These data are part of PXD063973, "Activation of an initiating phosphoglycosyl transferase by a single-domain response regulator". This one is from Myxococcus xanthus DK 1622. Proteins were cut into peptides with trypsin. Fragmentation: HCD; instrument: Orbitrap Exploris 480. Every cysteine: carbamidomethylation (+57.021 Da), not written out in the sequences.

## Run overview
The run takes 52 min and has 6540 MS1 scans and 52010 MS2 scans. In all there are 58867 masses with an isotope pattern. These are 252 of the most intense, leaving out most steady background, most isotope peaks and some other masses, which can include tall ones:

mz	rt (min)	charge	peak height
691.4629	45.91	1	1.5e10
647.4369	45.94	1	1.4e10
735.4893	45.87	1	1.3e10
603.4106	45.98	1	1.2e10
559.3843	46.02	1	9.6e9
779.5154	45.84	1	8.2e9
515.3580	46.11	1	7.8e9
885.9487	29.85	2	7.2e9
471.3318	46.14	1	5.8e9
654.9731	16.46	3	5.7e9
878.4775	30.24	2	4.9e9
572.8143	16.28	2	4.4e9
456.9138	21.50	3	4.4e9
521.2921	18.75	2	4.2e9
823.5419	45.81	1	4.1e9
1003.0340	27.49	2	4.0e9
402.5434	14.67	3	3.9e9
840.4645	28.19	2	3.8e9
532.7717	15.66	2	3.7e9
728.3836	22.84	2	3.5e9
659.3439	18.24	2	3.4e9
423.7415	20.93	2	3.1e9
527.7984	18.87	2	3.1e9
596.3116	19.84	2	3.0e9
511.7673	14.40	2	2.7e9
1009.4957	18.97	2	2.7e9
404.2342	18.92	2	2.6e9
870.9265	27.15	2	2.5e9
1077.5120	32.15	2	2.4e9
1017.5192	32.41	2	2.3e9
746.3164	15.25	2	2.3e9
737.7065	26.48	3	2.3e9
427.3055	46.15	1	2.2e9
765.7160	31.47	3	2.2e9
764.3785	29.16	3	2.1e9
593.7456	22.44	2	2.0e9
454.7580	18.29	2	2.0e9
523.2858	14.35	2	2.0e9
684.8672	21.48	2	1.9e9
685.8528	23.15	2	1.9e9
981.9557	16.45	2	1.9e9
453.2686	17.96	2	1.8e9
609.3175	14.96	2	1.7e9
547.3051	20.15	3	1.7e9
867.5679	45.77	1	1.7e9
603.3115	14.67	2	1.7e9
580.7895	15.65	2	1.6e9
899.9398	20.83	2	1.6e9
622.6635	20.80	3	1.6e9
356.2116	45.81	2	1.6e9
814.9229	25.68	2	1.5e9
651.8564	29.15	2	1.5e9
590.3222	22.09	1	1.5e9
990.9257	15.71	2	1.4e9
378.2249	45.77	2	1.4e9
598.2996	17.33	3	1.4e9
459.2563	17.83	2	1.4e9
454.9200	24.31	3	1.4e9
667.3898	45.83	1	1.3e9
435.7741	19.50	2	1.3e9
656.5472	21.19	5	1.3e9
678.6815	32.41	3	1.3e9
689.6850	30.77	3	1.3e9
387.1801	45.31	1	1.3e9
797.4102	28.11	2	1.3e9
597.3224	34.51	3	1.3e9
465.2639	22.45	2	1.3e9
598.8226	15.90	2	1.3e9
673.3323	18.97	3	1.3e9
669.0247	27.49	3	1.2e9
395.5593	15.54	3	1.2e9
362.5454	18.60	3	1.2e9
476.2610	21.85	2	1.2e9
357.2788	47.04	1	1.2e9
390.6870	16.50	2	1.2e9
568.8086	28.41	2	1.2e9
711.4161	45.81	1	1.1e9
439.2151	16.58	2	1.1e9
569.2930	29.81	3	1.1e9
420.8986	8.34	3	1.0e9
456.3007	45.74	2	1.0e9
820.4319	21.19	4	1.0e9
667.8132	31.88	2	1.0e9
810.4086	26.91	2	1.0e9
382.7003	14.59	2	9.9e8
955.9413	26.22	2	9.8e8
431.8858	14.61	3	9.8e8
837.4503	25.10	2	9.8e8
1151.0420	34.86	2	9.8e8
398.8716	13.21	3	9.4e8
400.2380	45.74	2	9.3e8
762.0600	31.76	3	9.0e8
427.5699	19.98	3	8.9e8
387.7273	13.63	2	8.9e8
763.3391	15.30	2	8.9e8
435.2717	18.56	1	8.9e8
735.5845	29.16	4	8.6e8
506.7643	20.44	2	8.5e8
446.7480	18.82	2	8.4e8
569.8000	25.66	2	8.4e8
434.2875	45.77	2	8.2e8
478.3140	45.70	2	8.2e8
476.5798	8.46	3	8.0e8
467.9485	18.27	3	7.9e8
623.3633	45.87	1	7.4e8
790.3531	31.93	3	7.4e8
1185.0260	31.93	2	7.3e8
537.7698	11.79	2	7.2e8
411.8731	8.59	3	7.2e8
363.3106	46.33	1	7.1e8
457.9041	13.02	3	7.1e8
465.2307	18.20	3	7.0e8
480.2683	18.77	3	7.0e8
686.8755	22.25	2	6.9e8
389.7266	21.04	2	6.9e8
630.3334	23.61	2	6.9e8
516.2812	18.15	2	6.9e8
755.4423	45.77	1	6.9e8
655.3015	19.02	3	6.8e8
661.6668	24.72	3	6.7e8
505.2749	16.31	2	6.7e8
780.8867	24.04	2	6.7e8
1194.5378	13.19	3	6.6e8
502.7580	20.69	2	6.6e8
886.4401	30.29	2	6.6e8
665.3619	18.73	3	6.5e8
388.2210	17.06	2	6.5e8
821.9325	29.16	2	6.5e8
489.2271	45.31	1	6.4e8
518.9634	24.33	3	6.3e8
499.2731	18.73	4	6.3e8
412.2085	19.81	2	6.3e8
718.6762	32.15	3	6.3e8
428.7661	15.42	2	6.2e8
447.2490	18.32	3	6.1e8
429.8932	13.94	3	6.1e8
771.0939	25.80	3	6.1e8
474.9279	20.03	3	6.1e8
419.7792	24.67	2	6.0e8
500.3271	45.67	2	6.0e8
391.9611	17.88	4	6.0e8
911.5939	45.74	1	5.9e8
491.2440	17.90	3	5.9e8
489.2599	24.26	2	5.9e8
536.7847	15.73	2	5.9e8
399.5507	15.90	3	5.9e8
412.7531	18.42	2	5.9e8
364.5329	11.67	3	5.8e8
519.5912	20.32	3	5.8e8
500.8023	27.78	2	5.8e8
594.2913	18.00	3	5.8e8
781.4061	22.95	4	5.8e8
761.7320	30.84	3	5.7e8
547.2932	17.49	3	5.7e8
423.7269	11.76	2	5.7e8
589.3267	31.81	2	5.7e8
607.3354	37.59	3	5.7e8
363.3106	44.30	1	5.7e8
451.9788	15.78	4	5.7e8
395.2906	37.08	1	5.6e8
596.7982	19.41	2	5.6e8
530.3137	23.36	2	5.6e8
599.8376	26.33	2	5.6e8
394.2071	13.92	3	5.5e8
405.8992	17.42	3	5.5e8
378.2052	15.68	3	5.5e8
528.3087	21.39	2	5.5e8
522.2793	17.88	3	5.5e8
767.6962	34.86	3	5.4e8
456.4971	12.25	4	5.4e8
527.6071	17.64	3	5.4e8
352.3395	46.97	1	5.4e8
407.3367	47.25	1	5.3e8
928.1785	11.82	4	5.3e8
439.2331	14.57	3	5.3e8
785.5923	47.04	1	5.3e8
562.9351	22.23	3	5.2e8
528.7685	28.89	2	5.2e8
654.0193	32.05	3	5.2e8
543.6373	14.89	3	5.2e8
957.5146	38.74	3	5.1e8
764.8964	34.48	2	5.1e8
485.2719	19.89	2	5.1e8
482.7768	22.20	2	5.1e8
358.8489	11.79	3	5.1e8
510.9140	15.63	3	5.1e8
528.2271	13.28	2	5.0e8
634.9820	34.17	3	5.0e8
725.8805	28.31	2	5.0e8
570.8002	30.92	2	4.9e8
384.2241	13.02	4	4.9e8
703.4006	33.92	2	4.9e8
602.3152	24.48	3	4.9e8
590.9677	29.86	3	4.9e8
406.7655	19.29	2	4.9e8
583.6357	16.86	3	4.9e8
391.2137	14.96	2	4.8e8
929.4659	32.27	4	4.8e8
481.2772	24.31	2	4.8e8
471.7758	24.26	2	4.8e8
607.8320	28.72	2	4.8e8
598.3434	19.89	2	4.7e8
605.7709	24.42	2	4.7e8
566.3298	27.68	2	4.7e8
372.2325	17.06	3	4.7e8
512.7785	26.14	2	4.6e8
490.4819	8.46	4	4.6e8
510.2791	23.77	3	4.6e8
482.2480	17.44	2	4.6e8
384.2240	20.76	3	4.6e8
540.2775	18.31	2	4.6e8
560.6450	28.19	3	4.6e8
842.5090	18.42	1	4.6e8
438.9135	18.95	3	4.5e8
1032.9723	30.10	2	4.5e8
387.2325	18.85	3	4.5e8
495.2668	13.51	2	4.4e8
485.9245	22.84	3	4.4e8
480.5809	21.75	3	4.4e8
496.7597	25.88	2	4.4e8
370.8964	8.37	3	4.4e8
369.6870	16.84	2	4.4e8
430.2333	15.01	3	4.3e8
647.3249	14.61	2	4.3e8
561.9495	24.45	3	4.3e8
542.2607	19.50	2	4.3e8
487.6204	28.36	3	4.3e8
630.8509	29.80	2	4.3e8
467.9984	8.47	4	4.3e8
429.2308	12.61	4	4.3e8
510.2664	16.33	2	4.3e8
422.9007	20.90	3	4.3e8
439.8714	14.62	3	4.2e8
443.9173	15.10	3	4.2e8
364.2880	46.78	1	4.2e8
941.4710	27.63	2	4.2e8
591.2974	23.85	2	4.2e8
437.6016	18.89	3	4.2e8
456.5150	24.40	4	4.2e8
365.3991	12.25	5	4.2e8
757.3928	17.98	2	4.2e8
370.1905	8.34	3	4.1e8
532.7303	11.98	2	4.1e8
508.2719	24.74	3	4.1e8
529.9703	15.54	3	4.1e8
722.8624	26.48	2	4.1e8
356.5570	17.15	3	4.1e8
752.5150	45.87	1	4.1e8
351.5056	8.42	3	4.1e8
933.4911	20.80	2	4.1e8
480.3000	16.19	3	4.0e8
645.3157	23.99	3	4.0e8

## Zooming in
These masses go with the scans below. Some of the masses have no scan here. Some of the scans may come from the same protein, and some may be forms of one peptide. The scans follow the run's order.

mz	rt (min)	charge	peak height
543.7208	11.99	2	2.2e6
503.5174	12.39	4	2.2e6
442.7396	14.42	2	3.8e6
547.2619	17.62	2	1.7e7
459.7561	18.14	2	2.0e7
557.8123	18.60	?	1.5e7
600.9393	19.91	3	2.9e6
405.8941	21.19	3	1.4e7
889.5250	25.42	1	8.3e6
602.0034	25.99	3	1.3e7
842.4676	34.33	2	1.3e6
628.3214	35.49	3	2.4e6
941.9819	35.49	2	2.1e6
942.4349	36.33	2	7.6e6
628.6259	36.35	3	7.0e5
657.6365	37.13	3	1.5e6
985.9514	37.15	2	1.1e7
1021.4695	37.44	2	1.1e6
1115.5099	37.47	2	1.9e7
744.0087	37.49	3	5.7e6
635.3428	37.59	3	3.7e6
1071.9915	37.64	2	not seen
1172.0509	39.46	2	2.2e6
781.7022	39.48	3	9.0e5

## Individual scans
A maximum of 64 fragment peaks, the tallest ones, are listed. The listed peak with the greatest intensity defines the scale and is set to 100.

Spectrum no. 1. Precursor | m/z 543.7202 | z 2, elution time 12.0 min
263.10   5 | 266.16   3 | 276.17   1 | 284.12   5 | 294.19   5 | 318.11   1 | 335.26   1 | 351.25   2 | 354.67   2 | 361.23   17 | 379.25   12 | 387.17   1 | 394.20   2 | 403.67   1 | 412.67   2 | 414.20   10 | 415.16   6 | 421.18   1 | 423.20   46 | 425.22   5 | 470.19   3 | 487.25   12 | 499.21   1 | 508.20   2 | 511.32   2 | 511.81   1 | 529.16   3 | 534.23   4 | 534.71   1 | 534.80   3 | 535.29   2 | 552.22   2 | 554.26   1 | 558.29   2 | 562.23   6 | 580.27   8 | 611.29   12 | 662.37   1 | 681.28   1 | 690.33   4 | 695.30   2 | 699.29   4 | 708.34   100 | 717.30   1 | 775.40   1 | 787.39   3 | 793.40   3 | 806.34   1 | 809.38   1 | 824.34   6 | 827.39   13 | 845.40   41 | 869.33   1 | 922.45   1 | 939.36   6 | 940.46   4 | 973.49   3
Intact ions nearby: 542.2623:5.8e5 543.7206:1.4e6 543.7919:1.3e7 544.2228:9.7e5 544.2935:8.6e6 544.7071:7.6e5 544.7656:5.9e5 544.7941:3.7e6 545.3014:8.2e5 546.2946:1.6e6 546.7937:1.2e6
Candidates, best first:
1. FDEDPDKAGA + a sodium ion in place of a proton (+21.982 Da) (site open): 0.40
2. other: 0.60
Protein: Phosphoribosyl transferase domain protein (MXAN_1075, Q1DDD8), if the peptide is right
Annotated peaks:
580.27: y6
695.30: y7
824.34: y8
412.67: y8 2+
939.36: y9
470.19: y9 2+
263.10: b2
869.33: b7
403.67: y8-H2O 2+
534.71: p-H2O 2+

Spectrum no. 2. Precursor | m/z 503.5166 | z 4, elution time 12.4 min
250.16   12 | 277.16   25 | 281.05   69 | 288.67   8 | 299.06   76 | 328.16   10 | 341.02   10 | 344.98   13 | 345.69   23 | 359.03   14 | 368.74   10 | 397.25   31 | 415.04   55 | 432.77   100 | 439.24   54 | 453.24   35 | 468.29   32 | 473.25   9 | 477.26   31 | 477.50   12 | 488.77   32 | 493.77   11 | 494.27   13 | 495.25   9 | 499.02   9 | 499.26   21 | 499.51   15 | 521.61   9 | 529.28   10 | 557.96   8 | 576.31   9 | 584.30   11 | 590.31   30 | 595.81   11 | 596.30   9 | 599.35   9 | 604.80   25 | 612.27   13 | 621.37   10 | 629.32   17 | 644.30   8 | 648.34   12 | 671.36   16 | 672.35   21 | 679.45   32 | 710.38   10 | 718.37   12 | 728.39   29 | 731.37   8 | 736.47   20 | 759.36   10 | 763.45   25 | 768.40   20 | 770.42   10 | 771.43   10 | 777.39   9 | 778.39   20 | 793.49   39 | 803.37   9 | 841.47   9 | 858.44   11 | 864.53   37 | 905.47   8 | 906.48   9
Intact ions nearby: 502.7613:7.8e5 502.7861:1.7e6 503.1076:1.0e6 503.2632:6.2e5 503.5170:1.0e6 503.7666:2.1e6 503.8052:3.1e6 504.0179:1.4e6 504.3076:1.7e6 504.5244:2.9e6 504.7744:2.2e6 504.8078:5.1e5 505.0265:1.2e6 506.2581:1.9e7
Candidates, best first: unidentified
Seems to contain ions of: AAAGGPPKLPK (2+), giving b5 328.16, y6 679.45, y7 736.47, b9 763.45, y8 793.49, y9 864.53

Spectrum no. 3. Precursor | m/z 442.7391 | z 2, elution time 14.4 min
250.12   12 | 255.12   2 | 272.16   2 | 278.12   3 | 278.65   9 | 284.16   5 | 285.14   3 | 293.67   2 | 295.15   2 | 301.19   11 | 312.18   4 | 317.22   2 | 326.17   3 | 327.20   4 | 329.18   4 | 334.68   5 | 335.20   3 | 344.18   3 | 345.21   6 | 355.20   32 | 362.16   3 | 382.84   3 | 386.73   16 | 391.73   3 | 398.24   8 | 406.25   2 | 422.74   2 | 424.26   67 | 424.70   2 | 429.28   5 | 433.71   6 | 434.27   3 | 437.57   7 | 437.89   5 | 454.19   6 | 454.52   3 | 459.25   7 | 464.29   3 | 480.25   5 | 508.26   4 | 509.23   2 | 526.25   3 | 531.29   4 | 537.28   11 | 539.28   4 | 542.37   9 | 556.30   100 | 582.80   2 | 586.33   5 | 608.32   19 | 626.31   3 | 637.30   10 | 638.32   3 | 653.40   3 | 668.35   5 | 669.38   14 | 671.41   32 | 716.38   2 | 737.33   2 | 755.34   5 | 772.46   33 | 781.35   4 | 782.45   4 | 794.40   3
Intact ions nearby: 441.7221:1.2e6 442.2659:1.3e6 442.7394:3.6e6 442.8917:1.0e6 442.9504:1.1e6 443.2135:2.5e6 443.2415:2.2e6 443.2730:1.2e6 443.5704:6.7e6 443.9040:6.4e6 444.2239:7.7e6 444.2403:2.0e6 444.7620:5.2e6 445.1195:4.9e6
Candidates, best first:
1. TNIPFHR: 0.90
Protein: Biotin carboxylase (accC, Q1D0B9)
Annotated peaks:
312.18: y2
459.25: y3
556.30: y4
278.65: y4 2+
669.38: y5
335.20: y5 2+
329.18: b3
295.15: y2-NH3
539.28: y4-NH3
301.19: a3

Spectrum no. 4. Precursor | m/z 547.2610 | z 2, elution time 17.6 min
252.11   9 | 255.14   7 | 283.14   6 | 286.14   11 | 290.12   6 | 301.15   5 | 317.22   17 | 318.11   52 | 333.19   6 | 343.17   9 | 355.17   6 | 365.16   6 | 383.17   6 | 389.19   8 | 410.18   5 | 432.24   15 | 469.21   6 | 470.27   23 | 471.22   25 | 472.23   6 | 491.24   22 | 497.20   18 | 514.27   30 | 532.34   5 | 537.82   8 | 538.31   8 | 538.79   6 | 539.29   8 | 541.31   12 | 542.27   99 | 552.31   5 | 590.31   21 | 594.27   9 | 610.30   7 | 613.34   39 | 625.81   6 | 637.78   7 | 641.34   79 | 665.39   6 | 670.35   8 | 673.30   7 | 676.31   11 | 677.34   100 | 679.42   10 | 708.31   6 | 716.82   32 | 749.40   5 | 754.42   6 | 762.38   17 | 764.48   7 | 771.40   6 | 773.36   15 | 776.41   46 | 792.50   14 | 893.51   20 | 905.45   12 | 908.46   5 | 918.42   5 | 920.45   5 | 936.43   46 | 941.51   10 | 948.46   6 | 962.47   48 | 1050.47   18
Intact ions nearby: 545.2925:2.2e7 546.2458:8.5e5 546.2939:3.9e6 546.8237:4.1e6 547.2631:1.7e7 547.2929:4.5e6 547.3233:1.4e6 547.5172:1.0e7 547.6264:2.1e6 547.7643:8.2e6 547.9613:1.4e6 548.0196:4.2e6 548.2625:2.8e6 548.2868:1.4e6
Candidates, best first:
1. MGEVSVNAMR: 0.99
Protein: Biotin carboxylase (accC, Q1D0B9)
Annotated peaks:
491.24: y4
590.31: y5
677.34: y6
776.41: y7
905.45: y8
962.47: y9
318.11: b3
290.12: a3
283.14: internal SVN-H2O
286.14: internal GEV
301.15: internal SVN
Probable second peptide in the scan: AAEGEKLGLTEAPTPR (3+), giving y4 470.27, y5 541.31, y6 670.35, y7 771.40

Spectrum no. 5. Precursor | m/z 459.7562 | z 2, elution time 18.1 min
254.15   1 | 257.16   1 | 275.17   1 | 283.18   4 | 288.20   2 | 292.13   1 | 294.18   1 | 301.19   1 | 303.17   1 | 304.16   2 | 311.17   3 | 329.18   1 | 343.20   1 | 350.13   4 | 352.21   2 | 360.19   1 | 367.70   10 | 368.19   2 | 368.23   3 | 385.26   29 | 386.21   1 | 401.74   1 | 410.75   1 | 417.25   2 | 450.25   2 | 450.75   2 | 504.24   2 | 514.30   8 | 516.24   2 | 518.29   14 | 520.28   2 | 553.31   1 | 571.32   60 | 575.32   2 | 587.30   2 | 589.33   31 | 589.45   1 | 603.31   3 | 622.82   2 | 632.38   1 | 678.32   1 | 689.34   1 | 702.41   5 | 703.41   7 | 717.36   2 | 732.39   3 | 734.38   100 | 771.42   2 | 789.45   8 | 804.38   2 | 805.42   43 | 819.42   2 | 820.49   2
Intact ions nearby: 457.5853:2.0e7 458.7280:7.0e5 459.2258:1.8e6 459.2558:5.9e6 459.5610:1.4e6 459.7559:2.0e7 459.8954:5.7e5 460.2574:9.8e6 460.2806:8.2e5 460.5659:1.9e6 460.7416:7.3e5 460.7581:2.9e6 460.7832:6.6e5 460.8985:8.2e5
Candidates, best first:
1. LAYGEPLR: 0.99
Protein: Biotin carboxylase (accC, Q1D0B9)
Annotated peaks:
288.20: y2
385.26: y3
514.30: y4
571.32: y5
734.38: y6
367.70: y6 2+
805.42: y7
368.23: y3-NH3
553.31: y5-H2O
717.36: y6-NH3
516.24: b5-H2O
450.75: p-H2O 2+
292.13: internal AYG
350.13: internal YGE
Probable second peptide in the scan: GASLATLER (2+), giving y2 304.16, b4 329.18, y3 417.25, y4 518.29, y5 589.33, y6 702.41

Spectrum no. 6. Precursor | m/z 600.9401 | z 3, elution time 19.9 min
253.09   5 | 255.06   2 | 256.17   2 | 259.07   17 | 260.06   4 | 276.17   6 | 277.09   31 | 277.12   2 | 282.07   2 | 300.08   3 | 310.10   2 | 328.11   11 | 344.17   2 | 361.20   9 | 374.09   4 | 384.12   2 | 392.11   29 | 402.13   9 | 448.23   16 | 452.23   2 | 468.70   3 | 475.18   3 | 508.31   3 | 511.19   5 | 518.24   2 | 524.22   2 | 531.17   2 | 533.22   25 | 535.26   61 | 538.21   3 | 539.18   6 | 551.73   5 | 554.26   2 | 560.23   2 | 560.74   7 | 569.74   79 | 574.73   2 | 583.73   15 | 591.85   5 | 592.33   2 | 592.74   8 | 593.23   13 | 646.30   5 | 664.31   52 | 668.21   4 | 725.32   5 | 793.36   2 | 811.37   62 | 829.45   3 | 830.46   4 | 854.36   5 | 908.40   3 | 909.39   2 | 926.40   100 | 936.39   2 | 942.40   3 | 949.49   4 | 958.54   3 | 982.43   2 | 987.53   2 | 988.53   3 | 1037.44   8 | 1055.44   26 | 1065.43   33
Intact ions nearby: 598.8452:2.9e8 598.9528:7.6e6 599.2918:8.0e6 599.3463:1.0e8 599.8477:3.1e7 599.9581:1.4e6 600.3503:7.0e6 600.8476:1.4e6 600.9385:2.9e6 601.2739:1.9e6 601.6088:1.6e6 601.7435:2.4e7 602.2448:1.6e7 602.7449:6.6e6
Candidates, best first:
1. AALAEESFQEGNYDTR: 0.90
Protein: Biotin carboxylase (accC, Q1D0B9)
Annotated peaks:
276.17: y2
554.26: y4
725.32: y6
854.36: y7
982.43: y8
256.17: b3
Probable second peptide in the scan: M(ox)EDFESSWR (2+), giving b2 277.09, y2 361.20, b3 392.11, y3 448.23, y4 535.26, b4 539.18, y5 664.31, y6 811.37, y7 926.40, y8 1055.44

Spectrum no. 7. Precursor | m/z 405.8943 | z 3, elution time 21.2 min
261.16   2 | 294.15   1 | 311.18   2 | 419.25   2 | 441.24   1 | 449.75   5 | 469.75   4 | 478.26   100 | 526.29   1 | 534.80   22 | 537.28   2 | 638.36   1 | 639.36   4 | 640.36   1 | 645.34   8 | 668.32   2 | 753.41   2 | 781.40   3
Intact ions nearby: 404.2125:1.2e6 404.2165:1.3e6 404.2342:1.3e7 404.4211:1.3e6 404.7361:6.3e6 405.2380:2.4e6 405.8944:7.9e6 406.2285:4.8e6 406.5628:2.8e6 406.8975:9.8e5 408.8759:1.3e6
Candidates, best first:
1. FIGPRPEMLR: 0.99
Protein: Biotin carboxylase (accC, Q1D0B9)
Annotated peaks:
419.25: y3
645.34: y5
449.75: y7 2+
478.26: y8 2+
534.80: y9 2+
261.16: b2
441.24: y7-NH3 2+
469.75: y8-NH3 2+
526.29: y9-NH3 2+
311.18: internal GPR

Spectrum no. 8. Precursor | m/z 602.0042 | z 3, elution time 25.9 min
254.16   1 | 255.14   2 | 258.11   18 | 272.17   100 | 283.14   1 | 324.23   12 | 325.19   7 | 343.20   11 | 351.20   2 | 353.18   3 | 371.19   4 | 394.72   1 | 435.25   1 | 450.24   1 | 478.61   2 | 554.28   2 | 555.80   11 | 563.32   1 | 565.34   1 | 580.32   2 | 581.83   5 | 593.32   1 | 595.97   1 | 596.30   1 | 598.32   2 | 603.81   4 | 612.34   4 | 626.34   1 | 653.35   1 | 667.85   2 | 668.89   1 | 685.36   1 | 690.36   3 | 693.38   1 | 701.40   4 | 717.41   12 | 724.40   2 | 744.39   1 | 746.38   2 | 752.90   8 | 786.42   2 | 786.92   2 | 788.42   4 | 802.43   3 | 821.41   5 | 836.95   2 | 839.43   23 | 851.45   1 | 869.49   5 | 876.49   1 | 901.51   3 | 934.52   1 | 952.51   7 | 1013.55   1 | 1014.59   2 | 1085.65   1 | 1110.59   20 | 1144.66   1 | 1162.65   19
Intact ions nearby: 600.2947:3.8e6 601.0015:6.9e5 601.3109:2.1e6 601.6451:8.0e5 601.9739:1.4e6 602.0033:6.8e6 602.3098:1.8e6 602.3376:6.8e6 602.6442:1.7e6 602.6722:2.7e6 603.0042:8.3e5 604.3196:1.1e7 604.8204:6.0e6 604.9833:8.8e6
Candidates, best first:
1. EAGLPLLPGSPGTVKDPR: 0.90
Protein: Biotin carboxylase (accC, Q1D0B9)
Annotated peaks:
272.17: y2
869.49: y8
435.25: y8 2+
1110.59: y11
555.80: y11 2+
612.34: y12 2+
668.89: y13 2+
717.41: y14 2+
258.11: b3
371.19: b4
254.16: y2-H2O
255.14: y2-NH3
353.18: b4-H2O
450.24: b5-H2O
563.32: b6-H2O
343.20: a4
324.23: internal LPL
598.32: internal PGTVKD

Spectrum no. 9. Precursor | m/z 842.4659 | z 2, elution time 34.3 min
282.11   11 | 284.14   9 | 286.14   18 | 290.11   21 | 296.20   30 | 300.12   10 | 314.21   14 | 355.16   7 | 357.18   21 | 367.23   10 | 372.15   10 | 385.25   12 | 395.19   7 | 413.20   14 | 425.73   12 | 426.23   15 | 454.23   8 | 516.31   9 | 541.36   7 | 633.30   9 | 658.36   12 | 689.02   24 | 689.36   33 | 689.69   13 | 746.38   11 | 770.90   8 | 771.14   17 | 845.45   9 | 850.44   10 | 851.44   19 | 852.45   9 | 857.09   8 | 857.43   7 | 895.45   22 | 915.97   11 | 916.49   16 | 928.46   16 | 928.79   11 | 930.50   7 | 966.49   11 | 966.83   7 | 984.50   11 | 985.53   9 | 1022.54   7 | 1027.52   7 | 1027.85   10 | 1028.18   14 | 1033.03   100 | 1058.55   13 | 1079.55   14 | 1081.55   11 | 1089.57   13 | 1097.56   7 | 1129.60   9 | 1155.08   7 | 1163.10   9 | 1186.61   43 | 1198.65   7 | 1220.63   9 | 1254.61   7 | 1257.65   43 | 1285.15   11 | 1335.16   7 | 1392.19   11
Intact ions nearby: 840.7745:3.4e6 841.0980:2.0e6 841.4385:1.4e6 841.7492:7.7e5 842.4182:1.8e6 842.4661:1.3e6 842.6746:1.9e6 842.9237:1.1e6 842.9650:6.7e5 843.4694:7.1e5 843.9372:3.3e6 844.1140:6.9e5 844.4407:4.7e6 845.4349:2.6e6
Candidates, best first:
1. LSLIAGAQDALDAANLK: 0.90
Protein: CobQ/CobB/MinD/ParA nucleotide binding domain protein (MXAN_3348, Q1D727)
Annotated peaks:
516.31: y5
930.50: y9
1058.55: y10
1129.60: y11
1186.61: y12
1257.65: y13
314.21: b3
296.20: b3-H2O
852.45: b9-NH3

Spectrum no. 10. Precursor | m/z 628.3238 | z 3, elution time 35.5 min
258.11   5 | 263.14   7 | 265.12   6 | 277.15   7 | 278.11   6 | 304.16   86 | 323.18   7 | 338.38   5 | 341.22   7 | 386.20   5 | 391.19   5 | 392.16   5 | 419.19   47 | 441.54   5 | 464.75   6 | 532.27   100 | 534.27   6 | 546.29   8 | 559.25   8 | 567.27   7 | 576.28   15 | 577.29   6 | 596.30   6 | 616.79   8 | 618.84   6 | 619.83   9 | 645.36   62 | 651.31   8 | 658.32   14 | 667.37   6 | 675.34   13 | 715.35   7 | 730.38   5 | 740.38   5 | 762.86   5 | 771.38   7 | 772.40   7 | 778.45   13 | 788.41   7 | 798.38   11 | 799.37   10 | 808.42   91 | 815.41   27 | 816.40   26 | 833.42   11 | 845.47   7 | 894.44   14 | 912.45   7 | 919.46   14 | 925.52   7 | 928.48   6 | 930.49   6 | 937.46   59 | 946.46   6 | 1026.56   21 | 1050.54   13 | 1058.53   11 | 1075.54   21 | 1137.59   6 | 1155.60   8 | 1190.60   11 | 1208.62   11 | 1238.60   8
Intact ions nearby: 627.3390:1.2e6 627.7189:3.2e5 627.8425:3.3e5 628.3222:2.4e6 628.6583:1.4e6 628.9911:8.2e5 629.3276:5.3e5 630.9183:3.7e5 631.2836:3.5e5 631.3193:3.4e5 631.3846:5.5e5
Candidates, best first:
1. LAYNNVGTIEYLLDER: 0.99
Protein: Biotin carboxylase (accC, Q1D0B9)
Annotated peaks:
304.16: y2
419.19: y3
532.27: y4
645.36: y5
323.18: y5 2+
808.42: y6
937.46: y7
1050.54: y8
1208.62: y10
576.28: b5
675.34: b6
833.42: b8
1075.54: b10
1238.60: b11
919.46: y7-H2O
1190.60: y10-H2O
596.30: y10-NH3 2+
559.25: b5-NH3
658.32: b6-NH3
715.35: b7-NH3
815.41: b8-H2O
816.40: b8-NH3
928.48: b9-H2O
1058.53: b10-NH3
277.15: internal YL
278.11: internal YN

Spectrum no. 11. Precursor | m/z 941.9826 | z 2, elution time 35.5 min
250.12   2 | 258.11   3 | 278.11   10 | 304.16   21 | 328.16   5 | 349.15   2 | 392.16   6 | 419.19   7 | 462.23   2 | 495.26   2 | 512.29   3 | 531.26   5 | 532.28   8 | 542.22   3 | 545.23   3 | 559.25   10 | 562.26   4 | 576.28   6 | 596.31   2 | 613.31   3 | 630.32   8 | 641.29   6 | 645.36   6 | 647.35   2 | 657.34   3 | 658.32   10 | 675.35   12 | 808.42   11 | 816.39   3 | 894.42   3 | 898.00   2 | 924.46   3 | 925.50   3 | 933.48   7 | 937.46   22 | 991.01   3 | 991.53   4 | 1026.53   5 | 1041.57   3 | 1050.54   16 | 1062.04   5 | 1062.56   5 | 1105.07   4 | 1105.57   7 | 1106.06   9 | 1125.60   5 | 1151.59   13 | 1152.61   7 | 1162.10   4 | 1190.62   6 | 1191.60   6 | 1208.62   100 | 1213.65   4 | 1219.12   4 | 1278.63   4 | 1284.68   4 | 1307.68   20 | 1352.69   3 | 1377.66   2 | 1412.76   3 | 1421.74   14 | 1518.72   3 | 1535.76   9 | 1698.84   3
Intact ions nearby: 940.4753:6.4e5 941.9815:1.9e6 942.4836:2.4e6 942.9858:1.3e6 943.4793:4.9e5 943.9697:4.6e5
Same neutral mass as scan 10, in a different charge state and at about the same time. Recurring here: scan 10's y2, y3, y4, y5, y6, y7, y8 and y10.
Candidates, best first:
1. LAYNNVGTIEYLLDER: 0.99
Protein: Biotin carboxylase (accC, Q1D0B9)
Annotated peaks:
304.16: y2
419.19: y3
532.28: y4
645.36: y5
808.42: y6
937.46: y7
1050.54: y8
1151.59: y9
1208.62: y10
1307.68: y11
1421.74: y12
1535.76: y13
1698.84: y14
462.23: b4
576.28: b5
675.35: b6
1190.62: y10-H2O
1191.60: y10-NH3
596.31: y10-NH3 2+
1518.72: y13-NH3
559.25: b5-NH3
657.34: b6-H2O
658.32: b6-NH3
816.39: b8-NH3
647.35: a6
933.48: p-NH3 2+
250.12: internal YN-CO
278.11: internal YN
328.16: internal NNV
349.15: internal AYN
392.16: internal YNN

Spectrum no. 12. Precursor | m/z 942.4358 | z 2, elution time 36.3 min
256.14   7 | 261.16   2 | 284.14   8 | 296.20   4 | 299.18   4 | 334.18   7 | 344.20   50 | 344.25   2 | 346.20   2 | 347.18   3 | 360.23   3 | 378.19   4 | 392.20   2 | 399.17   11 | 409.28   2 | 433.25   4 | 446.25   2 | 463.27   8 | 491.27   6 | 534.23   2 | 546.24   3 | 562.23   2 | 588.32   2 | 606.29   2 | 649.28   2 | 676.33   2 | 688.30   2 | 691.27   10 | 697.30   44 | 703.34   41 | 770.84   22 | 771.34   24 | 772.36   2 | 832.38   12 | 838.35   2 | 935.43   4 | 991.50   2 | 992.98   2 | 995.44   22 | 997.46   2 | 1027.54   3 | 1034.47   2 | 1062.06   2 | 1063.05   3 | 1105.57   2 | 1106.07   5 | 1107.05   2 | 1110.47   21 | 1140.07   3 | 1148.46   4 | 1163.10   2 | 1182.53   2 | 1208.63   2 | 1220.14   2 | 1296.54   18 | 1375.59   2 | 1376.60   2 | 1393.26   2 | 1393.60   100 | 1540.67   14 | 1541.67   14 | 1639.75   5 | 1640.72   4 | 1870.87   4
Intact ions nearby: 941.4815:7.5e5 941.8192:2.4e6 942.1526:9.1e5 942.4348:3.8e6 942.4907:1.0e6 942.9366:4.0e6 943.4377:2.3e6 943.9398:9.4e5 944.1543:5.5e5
Candidates, best first:
1. LMVFPWDYEPSTGDAR: 0.99
Protein: Phosphoribosyl transferase domain protein (MXAN_1075, Q1DDD8)
Annotated peaks:
606.29: y6
703.34: y7
832.38: y8
995.44: y9
1110.47: y10
1296.54: y11
1393.60: y12
697.30: y12 2+
1540.67: y13
770.84: y13 2+
1639.75: y14
344.20: b3
491.27: b4
588.32: b5
1375.59: y12-H2O
688.30: y12-H2O 2+
1034.47: b8-H2O
463.27: a4
256.14: internal PW-CO
284.14: internal PW
378.19: internal MVF
399.17: internal PWD
546.24: internal FPWD
562.23: internal PWDY
691.27: internal PWDYE
771.34: y13 2+ isotope
1376.60: y12-H2O isotope
1541.67: y13 isotope

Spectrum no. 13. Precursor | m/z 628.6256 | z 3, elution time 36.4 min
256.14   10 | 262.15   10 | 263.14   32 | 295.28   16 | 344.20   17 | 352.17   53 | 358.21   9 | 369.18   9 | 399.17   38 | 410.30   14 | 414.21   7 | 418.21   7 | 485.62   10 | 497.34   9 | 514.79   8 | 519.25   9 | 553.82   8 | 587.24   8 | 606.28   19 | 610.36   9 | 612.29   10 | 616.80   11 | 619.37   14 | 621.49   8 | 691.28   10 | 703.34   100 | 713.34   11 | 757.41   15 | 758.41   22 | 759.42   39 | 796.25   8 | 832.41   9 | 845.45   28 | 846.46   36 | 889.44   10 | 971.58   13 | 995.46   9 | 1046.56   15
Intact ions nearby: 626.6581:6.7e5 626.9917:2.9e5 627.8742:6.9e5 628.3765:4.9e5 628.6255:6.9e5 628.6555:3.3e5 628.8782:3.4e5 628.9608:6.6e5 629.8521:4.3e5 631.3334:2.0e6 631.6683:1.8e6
Same neutral mass as scan 12, at another charge and at about the same time. Shared peaks include scan 12's b3, y6, y7 and y9.
Candidates, best first:
1. LMVFPWDYEPSTGDAR: 0.90
Protein: Phosphoribosyl transferase domain protein (MXAN_1075, Q1DDD8)
Annotated peaks:
418.21: y4
519.25: y5
606.28: y6
703.34: y7
352.17: y7 2+
995.46: y9
344.20: b3
889.44: b7
399.17: internal PWD

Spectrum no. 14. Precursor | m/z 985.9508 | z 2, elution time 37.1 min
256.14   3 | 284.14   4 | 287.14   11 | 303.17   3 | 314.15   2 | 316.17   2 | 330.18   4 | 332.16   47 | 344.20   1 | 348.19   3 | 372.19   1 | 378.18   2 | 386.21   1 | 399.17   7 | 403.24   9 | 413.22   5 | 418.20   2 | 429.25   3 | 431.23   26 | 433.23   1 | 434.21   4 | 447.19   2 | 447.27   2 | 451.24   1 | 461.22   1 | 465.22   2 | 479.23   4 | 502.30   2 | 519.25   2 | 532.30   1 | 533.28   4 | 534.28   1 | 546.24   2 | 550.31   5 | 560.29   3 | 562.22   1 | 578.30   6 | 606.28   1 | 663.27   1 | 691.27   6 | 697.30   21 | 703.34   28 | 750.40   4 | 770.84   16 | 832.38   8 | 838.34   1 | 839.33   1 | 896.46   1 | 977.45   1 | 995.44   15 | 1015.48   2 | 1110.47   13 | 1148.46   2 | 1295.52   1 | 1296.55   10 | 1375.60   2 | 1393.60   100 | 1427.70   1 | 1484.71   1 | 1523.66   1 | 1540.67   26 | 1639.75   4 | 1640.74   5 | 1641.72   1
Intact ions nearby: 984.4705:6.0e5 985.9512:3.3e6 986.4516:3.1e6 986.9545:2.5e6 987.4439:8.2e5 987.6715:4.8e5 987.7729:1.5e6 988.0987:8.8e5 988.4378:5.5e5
Against scan 12, this peptide measures about 87.03 Da heavier. Recurring here: scan 12's y9, y10, y11, y12, y12 2+, y13, y13 2+ and y14. Shifted by that mass: that scan's b3 to 431.23 (b4 here), b4 to 578.30 (b5 here).
Candidates, best first:
1. SLMVFPWDYEPSTGDAR: 0.99
Protein: Phosphoribosyl transferase domain protein (MXAN_1075, Q1DDD8)
Annotated peaks:
418.20: y4
519.25: y5
703.34: y7
832.38: y8
995.44: y9
1110.47: y10
1296.55: y11
1393.60: y12
697.30: y12 2+
1540.67: y13
770.84: y13 2+
1639.75: y14
332.16: b3
431.23: b4
578.30: b5
1375.60: y12-H2O
314.15: b3-H2O
413.22: b4-H2O
560.29: b5-H2O
403.24: a4
550.31: a5
256.14: internal PW-CO
284.14: internal PW
344.20: internal LMV
378.18: internal MVF
399.17: internal PWD
546.24: internal FPWD
691.27: internal PWDYE

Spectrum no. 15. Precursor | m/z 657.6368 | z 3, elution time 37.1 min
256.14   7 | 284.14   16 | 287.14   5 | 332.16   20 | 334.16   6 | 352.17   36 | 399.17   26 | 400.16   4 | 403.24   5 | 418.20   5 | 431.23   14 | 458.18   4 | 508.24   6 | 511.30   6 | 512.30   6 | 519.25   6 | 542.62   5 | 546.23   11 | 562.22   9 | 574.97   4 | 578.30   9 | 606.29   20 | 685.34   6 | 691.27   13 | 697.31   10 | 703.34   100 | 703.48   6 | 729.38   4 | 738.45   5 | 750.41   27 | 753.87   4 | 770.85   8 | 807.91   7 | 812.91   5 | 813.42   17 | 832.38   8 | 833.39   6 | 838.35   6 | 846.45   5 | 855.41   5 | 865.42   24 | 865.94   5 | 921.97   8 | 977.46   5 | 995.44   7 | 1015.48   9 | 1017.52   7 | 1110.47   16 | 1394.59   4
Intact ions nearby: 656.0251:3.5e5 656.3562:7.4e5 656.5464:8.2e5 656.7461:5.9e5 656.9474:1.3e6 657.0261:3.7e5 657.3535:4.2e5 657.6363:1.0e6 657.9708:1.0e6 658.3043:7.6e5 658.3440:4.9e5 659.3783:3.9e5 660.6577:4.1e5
The same neutral mass as scan 14, at another charge and at about the same time. Shared peaks include that scan's y4, y5, y7, y8, y9, y10, y12 2+ and y13 2+.
Candidates, best first:
1. SLMVFPWDYEPSTGDAR: 0.99
Protein: Phosphoribosyl transferase domain protein (MXAN_1075, Q1DDD8)
Annotated peaks:
418.20: y4
519.25: y5
606.29: y6
703.34: y7
352.17: y7 2+
832.38: y8
995.44: y9
1110.47: y10
697.31: y12 2+
770.85: y13 2+
332.16: b3
431.23: b4
578.30: b5
403.24: a4
256.14: internal PW-CO
284.14: internal PW
399.17: internal PWD
546.23: internal FPWD
691.27: internal PWDYE

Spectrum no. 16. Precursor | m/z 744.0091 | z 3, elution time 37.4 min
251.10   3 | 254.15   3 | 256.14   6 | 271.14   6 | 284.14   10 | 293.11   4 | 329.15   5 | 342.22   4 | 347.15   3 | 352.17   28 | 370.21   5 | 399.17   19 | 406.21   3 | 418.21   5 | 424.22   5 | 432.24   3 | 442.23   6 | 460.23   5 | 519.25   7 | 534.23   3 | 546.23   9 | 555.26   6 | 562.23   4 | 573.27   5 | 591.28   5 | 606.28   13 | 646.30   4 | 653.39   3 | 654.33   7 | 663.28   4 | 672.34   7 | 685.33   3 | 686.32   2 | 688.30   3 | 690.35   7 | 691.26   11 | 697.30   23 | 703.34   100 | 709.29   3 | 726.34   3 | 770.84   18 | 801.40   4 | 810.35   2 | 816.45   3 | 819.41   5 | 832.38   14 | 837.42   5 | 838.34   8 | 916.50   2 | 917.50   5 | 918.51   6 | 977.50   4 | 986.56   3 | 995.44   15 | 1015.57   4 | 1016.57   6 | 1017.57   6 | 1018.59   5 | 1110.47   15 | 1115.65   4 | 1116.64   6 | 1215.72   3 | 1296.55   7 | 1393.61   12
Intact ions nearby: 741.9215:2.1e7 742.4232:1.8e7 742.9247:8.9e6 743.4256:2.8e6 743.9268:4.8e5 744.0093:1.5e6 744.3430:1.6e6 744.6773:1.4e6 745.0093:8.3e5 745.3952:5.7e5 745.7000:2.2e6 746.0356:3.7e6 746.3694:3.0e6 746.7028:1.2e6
Against scan 15, this peptide measures about 259.12 Da heavier. The peaks in common include that scan's y6, y7, y7 2+, y8, y9, y10, y12 2+ and y13 2+. Shifted by that mass: that scan's b3 to 591.28 (b6 here), b4 to 690.35 (b7 here), b5 to 837.42 (b8 here).
Candidates, best first:
1. STASLMVFPWDYEPSTGDAR: 0.99
Protein: Phosphoribosyl transferase domain protein (MXAN_1075, Q1DDD8)
Annotated peaks:
418.21: y4
519.25: y5
606.28: y6
703.34: y7
352.17: y7 2+
832.38: y8
995.44: y9
1110.47: y10
1296.55: y11
1393.61: y12
697.30: y12 2+
770.84: y13 2+
347.15: b4
460.23: b5
591.28: b6
690.35: b7
837.42: b8
685.33: y7-H2O
686.32: y7-NH3
688.30: y12-H2O 2+
329.15: b4-H2O
442.23: b5-H2O
573.27: b6-H2O
672.34: b7-H2O
819.41: b8-H2O
432.24: a5
256.14: internal PW-CO
284.14: internal PW
293.11: internal YE
399.17: internal PWD
562.23: internal PWDY

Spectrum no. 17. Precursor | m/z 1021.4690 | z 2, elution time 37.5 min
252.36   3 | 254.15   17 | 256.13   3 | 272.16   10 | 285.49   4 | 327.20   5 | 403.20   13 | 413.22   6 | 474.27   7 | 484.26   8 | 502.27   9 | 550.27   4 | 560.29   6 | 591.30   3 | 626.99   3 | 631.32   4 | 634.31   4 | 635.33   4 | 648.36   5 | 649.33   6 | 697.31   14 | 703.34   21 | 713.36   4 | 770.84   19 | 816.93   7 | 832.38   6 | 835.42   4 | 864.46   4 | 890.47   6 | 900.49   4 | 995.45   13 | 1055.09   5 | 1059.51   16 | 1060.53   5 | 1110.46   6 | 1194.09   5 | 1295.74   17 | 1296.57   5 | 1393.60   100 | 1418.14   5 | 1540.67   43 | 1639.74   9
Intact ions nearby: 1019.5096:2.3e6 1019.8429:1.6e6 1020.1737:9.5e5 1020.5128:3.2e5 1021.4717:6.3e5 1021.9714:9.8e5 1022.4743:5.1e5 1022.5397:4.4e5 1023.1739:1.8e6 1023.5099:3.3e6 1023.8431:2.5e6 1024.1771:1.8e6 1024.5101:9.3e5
Relative to scan 15, the neutral mass is about 71.03 Da heavier. The peaks in common include that scan's y7, y8, y9, y10, y12 2+ and y13 2+. Shifted by that mass: that scan's b3 to 403.20 (b4 here), b4 to 502.27 (b5 here), b5 to 649.33 (b6 here).
Candidates, best first:
1. ASLMVFPWDYEPSTGDAR: 0.99
Protein: Phosphoribosyl transferase domain protein (MXAN_1075, Q1DDD8)
Annotated peaks:
703.34: y7
832.38: y8
995.45: y9
1110.46: y10
1296.57: y11
1393.60: y12
697.31: y12 2+
1540.67: y13
770.84: y13 2+
1639.74: y14
272.16: b3
403.20: b4
502.27: b5
649.33: b6
254.15: b3-H2O
484.26: b5-H2O
631.32: b6-H2O
474.27: a5

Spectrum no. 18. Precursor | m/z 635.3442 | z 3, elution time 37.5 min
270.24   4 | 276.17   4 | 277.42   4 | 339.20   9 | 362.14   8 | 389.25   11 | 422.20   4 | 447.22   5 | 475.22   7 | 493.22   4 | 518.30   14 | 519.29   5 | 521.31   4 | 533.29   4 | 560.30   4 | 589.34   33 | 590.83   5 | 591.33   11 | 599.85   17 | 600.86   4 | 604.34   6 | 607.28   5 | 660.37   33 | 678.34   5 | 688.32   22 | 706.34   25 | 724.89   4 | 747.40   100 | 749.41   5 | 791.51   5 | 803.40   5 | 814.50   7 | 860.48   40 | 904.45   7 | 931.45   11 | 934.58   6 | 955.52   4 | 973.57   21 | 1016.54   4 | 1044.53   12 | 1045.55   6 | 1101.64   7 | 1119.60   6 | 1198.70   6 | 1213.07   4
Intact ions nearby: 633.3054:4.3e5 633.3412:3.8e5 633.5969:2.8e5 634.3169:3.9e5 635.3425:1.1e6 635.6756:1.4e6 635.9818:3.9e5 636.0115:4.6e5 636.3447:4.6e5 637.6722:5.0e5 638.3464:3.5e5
Candidates, best first:
1. ESYLNVPQLLSAAEITR: 0.99
Protein: Biotin carboxylase (accC, Q1D0B9)
Annotated peaks:
276.17: y2
389.25: y3
518.30: y4
589.34: y5
660.37: y6
747.40: y7
860.48: y8
973.57: y9
1101.64: y10
1198.70: y11
599.85: y11 2+
493.22: b4
607.28: b5
706.34: b6
803.40: b7
931.45: b8
1044.53: b9
590.83: y11-H2O 2+
591.33: y11-NH3 2+
362.14: b3-H2O
475.22: b4-H2O
688.32: b6-H2O
1016.54: a9
339.20: internal PQL

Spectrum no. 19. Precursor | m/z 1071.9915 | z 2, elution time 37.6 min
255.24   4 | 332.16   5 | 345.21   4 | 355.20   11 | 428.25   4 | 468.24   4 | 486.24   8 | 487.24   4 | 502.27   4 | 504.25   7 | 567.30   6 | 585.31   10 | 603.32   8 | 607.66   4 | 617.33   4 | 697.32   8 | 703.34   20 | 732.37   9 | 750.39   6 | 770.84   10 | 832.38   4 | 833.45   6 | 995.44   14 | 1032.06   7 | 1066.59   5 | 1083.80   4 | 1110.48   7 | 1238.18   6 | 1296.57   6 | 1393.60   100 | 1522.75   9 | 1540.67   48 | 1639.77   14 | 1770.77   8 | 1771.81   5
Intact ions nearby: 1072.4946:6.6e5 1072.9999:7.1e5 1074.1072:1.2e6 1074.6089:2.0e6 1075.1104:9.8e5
Against scan 16, the neutral mass is about 87.04 Da lighter. Recurring here: that scan's y7, y8, y9, y10, y11, y12, y12 2+ and y13 2+. Moved by the same mass: that scan's b6 to 504.25 (b5 here), b7 to 603.32 (b6 here), b8 to 750.39 (b7 here).
Candidates, best first:
1. TASLMVFPWDYEPSTGDAR: 0.99
Protein: Phosphoribosyl transferase domain protein (MXAN_1075, Q1DDD8)
Annotated peaks:
703.34: y7
832.38: y8
995.44: y9
1110.48: y10
1296.57: y11
1393.60: y12
697.32: y12 2+
1540.67: y13
770.84: y13 2+
1639.77: y14
1770.77: y15
504.25: b5
603.32: b6
750.39: b7
355.20: b4-H2O
486.24: b5-H2O
585.31: b6-H2O
732.37: b7-H2O
332.16: internal SLM

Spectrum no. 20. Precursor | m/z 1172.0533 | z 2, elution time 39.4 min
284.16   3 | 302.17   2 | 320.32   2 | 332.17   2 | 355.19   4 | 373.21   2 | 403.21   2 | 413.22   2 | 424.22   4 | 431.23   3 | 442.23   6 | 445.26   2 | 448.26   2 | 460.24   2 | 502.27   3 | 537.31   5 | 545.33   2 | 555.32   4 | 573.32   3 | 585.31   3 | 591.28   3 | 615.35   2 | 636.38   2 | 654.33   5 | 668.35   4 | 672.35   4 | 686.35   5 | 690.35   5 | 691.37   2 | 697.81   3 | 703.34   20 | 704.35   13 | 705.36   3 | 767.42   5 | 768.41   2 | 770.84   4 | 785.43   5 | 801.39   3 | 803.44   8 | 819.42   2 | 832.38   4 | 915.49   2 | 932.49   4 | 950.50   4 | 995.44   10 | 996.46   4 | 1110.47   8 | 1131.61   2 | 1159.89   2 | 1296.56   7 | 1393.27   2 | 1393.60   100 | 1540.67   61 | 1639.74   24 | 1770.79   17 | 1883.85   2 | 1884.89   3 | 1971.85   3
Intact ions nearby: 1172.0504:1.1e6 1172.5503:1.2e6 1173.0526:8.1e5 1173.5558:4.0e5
Against scan 16, this peptide measures about 113.09 Da heavier. Shared peaks include scan 16's y7, y8, y9, y10, y11, y12 and y13 2+. Shifted by that mass: that scan's b4 to 460.24 (b5 here), b5 to 573.32 (b6 here), b7 to 803.44 (b8 here), b8 to 950.50 (b9 here).
Candidates, best first:
1. LSTASLMVFPWDYEPSTGDAR: 0.99
Protein: Phosphoribosyl transferase domain protein (MXAN_1075, Q1DDD8)
Annotated peaks:
703.34: y7
832.38: y8
995.44: y9
1110.47: y10
1296.56: y11
1393.60: y12
1540.67: y13
770.84: y13 2+
1639.74: y14
1770.79: y15
1883.85: y16
302.17: b3
373.21: b4
460.24: b5
573.32: b6
803.44: b8
950.50: b9
284.16: b3-H2O
355.19: b4-H2O
442.23: b5-H2O
555.32: b6-H2O
686.35: b7-H2O
785.43: b8-H2O
932.49: b9-H2O
545.33: a6
332.17: internal SLM
431.23: internal SLMV

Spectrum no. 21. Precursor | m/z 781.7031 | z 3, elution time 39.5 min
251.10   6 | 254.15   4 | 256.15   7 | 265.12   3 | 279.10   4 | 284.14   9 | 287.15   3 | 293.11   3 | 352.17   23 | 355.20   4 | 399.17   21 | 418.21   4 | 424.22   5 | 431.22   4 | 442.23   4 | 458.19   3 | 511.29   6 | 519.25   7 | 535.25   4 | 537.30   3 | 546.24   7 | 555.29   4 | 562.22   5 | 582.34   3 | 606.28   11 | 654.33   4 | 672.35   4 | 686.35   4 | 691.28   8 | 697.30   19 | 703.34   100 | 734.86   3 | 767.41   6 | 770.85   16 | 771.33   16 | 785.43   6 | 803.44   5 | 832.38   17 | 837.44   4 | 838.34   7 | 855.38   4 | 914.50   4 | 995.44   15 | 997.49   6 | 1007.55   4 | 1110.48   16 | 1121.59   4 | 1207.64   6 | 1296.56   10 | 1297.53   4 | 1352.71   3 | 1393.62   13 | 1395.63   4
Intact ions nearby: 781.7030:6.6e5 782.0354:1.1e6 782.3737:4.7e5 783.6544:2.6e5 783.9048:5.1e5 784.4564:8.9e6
Same neutral mass as scan 20, at another charge and at about the same time. The peaks in common include that scan's b8, y7, y8, y9, y10, y11, y12 and y13 2+.
Candidates, best first:
1. LSTASLMVFPWDYEPSTGDAR: 0.99
Protein: Phosphoribosyl transferase domain protein (MXAN_1075, Q1DDD8)
Annotated peaks:
418.21: y4
519.25: y5
606.28: y6
703.34: y7
352.17: y7 2+
832.38: y8
995.44: y9
1110.48: y10
1296.56: y11
1393.62: y12
697.30: y12 2+
770.85: y13 2+
803.44: b8
355.20: b4-H2O
442.23: b5-H2O
686.35: b7-H2O
785.43: b8-H2O
251.10: internal DY-CO
256.15: internal PW-CO
279.10: internal DY
284.14: internal PW
293.11: internal YE
399.17: internal PWD
546.24: internal FPWD
691.28: internal PWDYE

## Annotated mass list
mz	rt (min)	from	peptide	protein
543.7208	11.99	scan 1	FDEDPDKAGA, carrying a sodium ion in place of a proton (+21.982 Da) at an undetermined site (only a guess)	Phosphoribosyl transferase domain protein (Q1DDD8), if the peptide is right
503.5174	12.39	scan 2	unlabelled	-
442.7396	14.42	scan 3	TNIPFHR	accC
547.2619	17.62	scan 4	MGEVSVNAMR	accC
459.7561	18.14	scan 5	LAYGEPLR	accC
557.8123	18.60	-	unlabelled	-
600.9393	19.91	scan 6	AALAEESFQEGNYDTR	accC
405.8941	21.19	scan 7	FIGPRPEMLR	accC
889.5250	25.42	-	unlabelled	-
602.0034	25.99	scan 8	EAGLPLLPGSPGTVKDPR	accC
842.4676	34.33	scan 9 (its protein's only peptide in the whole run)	LSLIAGAQDALDAANLK	CobQ/CobB/MinD/ParA nucleotide binding domain protein (Q1D727) (rests on one peptide)
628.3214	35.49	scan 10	LAYNNVGTIEYLLDER	accC
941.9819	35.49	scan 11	LAYNNVGTIEYLLDER	accC
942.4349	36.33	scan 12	LMVFPWDYEPSTGDAR	Phosphoribosyl transferase domain protein (Q1DDD8)
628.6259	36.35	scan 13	LMVFPWDYEPSTGDAR	Phosphoribosyl transferase domain protein (Q1DDD8)
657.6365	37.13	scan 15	SLMVFPWDYEPSTGDAR	Phosphoribosyl transferase domain protein (Q1DDD8)
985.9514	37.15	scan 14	SLMVFPWDYEPSTGDAR	Phosphoribosyl transferase domain protein (Q1DDD8)
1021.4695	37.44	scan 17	ASLMVFPWDYEPSTGDAR	Phosphoribosyl transferase domain protein (Q1DDD8)
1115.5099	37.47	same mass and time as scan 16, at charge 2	STASLMVFPWDYEPSTGDAR	Phosphoribosyl transferase domain protein (Q1DDD8)
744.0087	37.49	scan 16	STASLMVFPWDYEPSTGDAR	Phosphoribosyl transferase domain protein (Q1DDD8)
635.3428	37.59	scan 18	ESYLNVPQLLSAAEITR	accC
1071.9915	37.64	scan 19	TASLMVFPWDYEPSTGDAR	Phosphoribosyl transferase domain protein (Q1DDD8)
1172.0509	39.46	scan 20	LSTASLMVFPWDYEPSTGDAR	Phosphoribosyl transferase domain protein (Q1DDD8)
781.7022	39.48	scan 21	LSTASLMVFPWDYEPSTGDAR	Phosphoribosyl transferase domain protein (Q1DDD8)

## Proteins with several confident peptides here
- Scans 3, 4, 5, 6, 7, 8, 10, 11 and 18: 8 peptides of Biotin carboxylase (accC, Q1D0B9). These scans cover residues 58-74, 102-111, 125-142, 255-264, 266-281, 315-322 and 416-438 of its 461 residues.
- Scans 12, 13, 14, 15, 16, 17, 19, 20 and 21: 6 peptides of Phosphoribosyl transferase domain protein (MXAN_1075, Q1DDD8). These scans cover residues 217-237 of its 247 residues. Scan 1 may belong here too.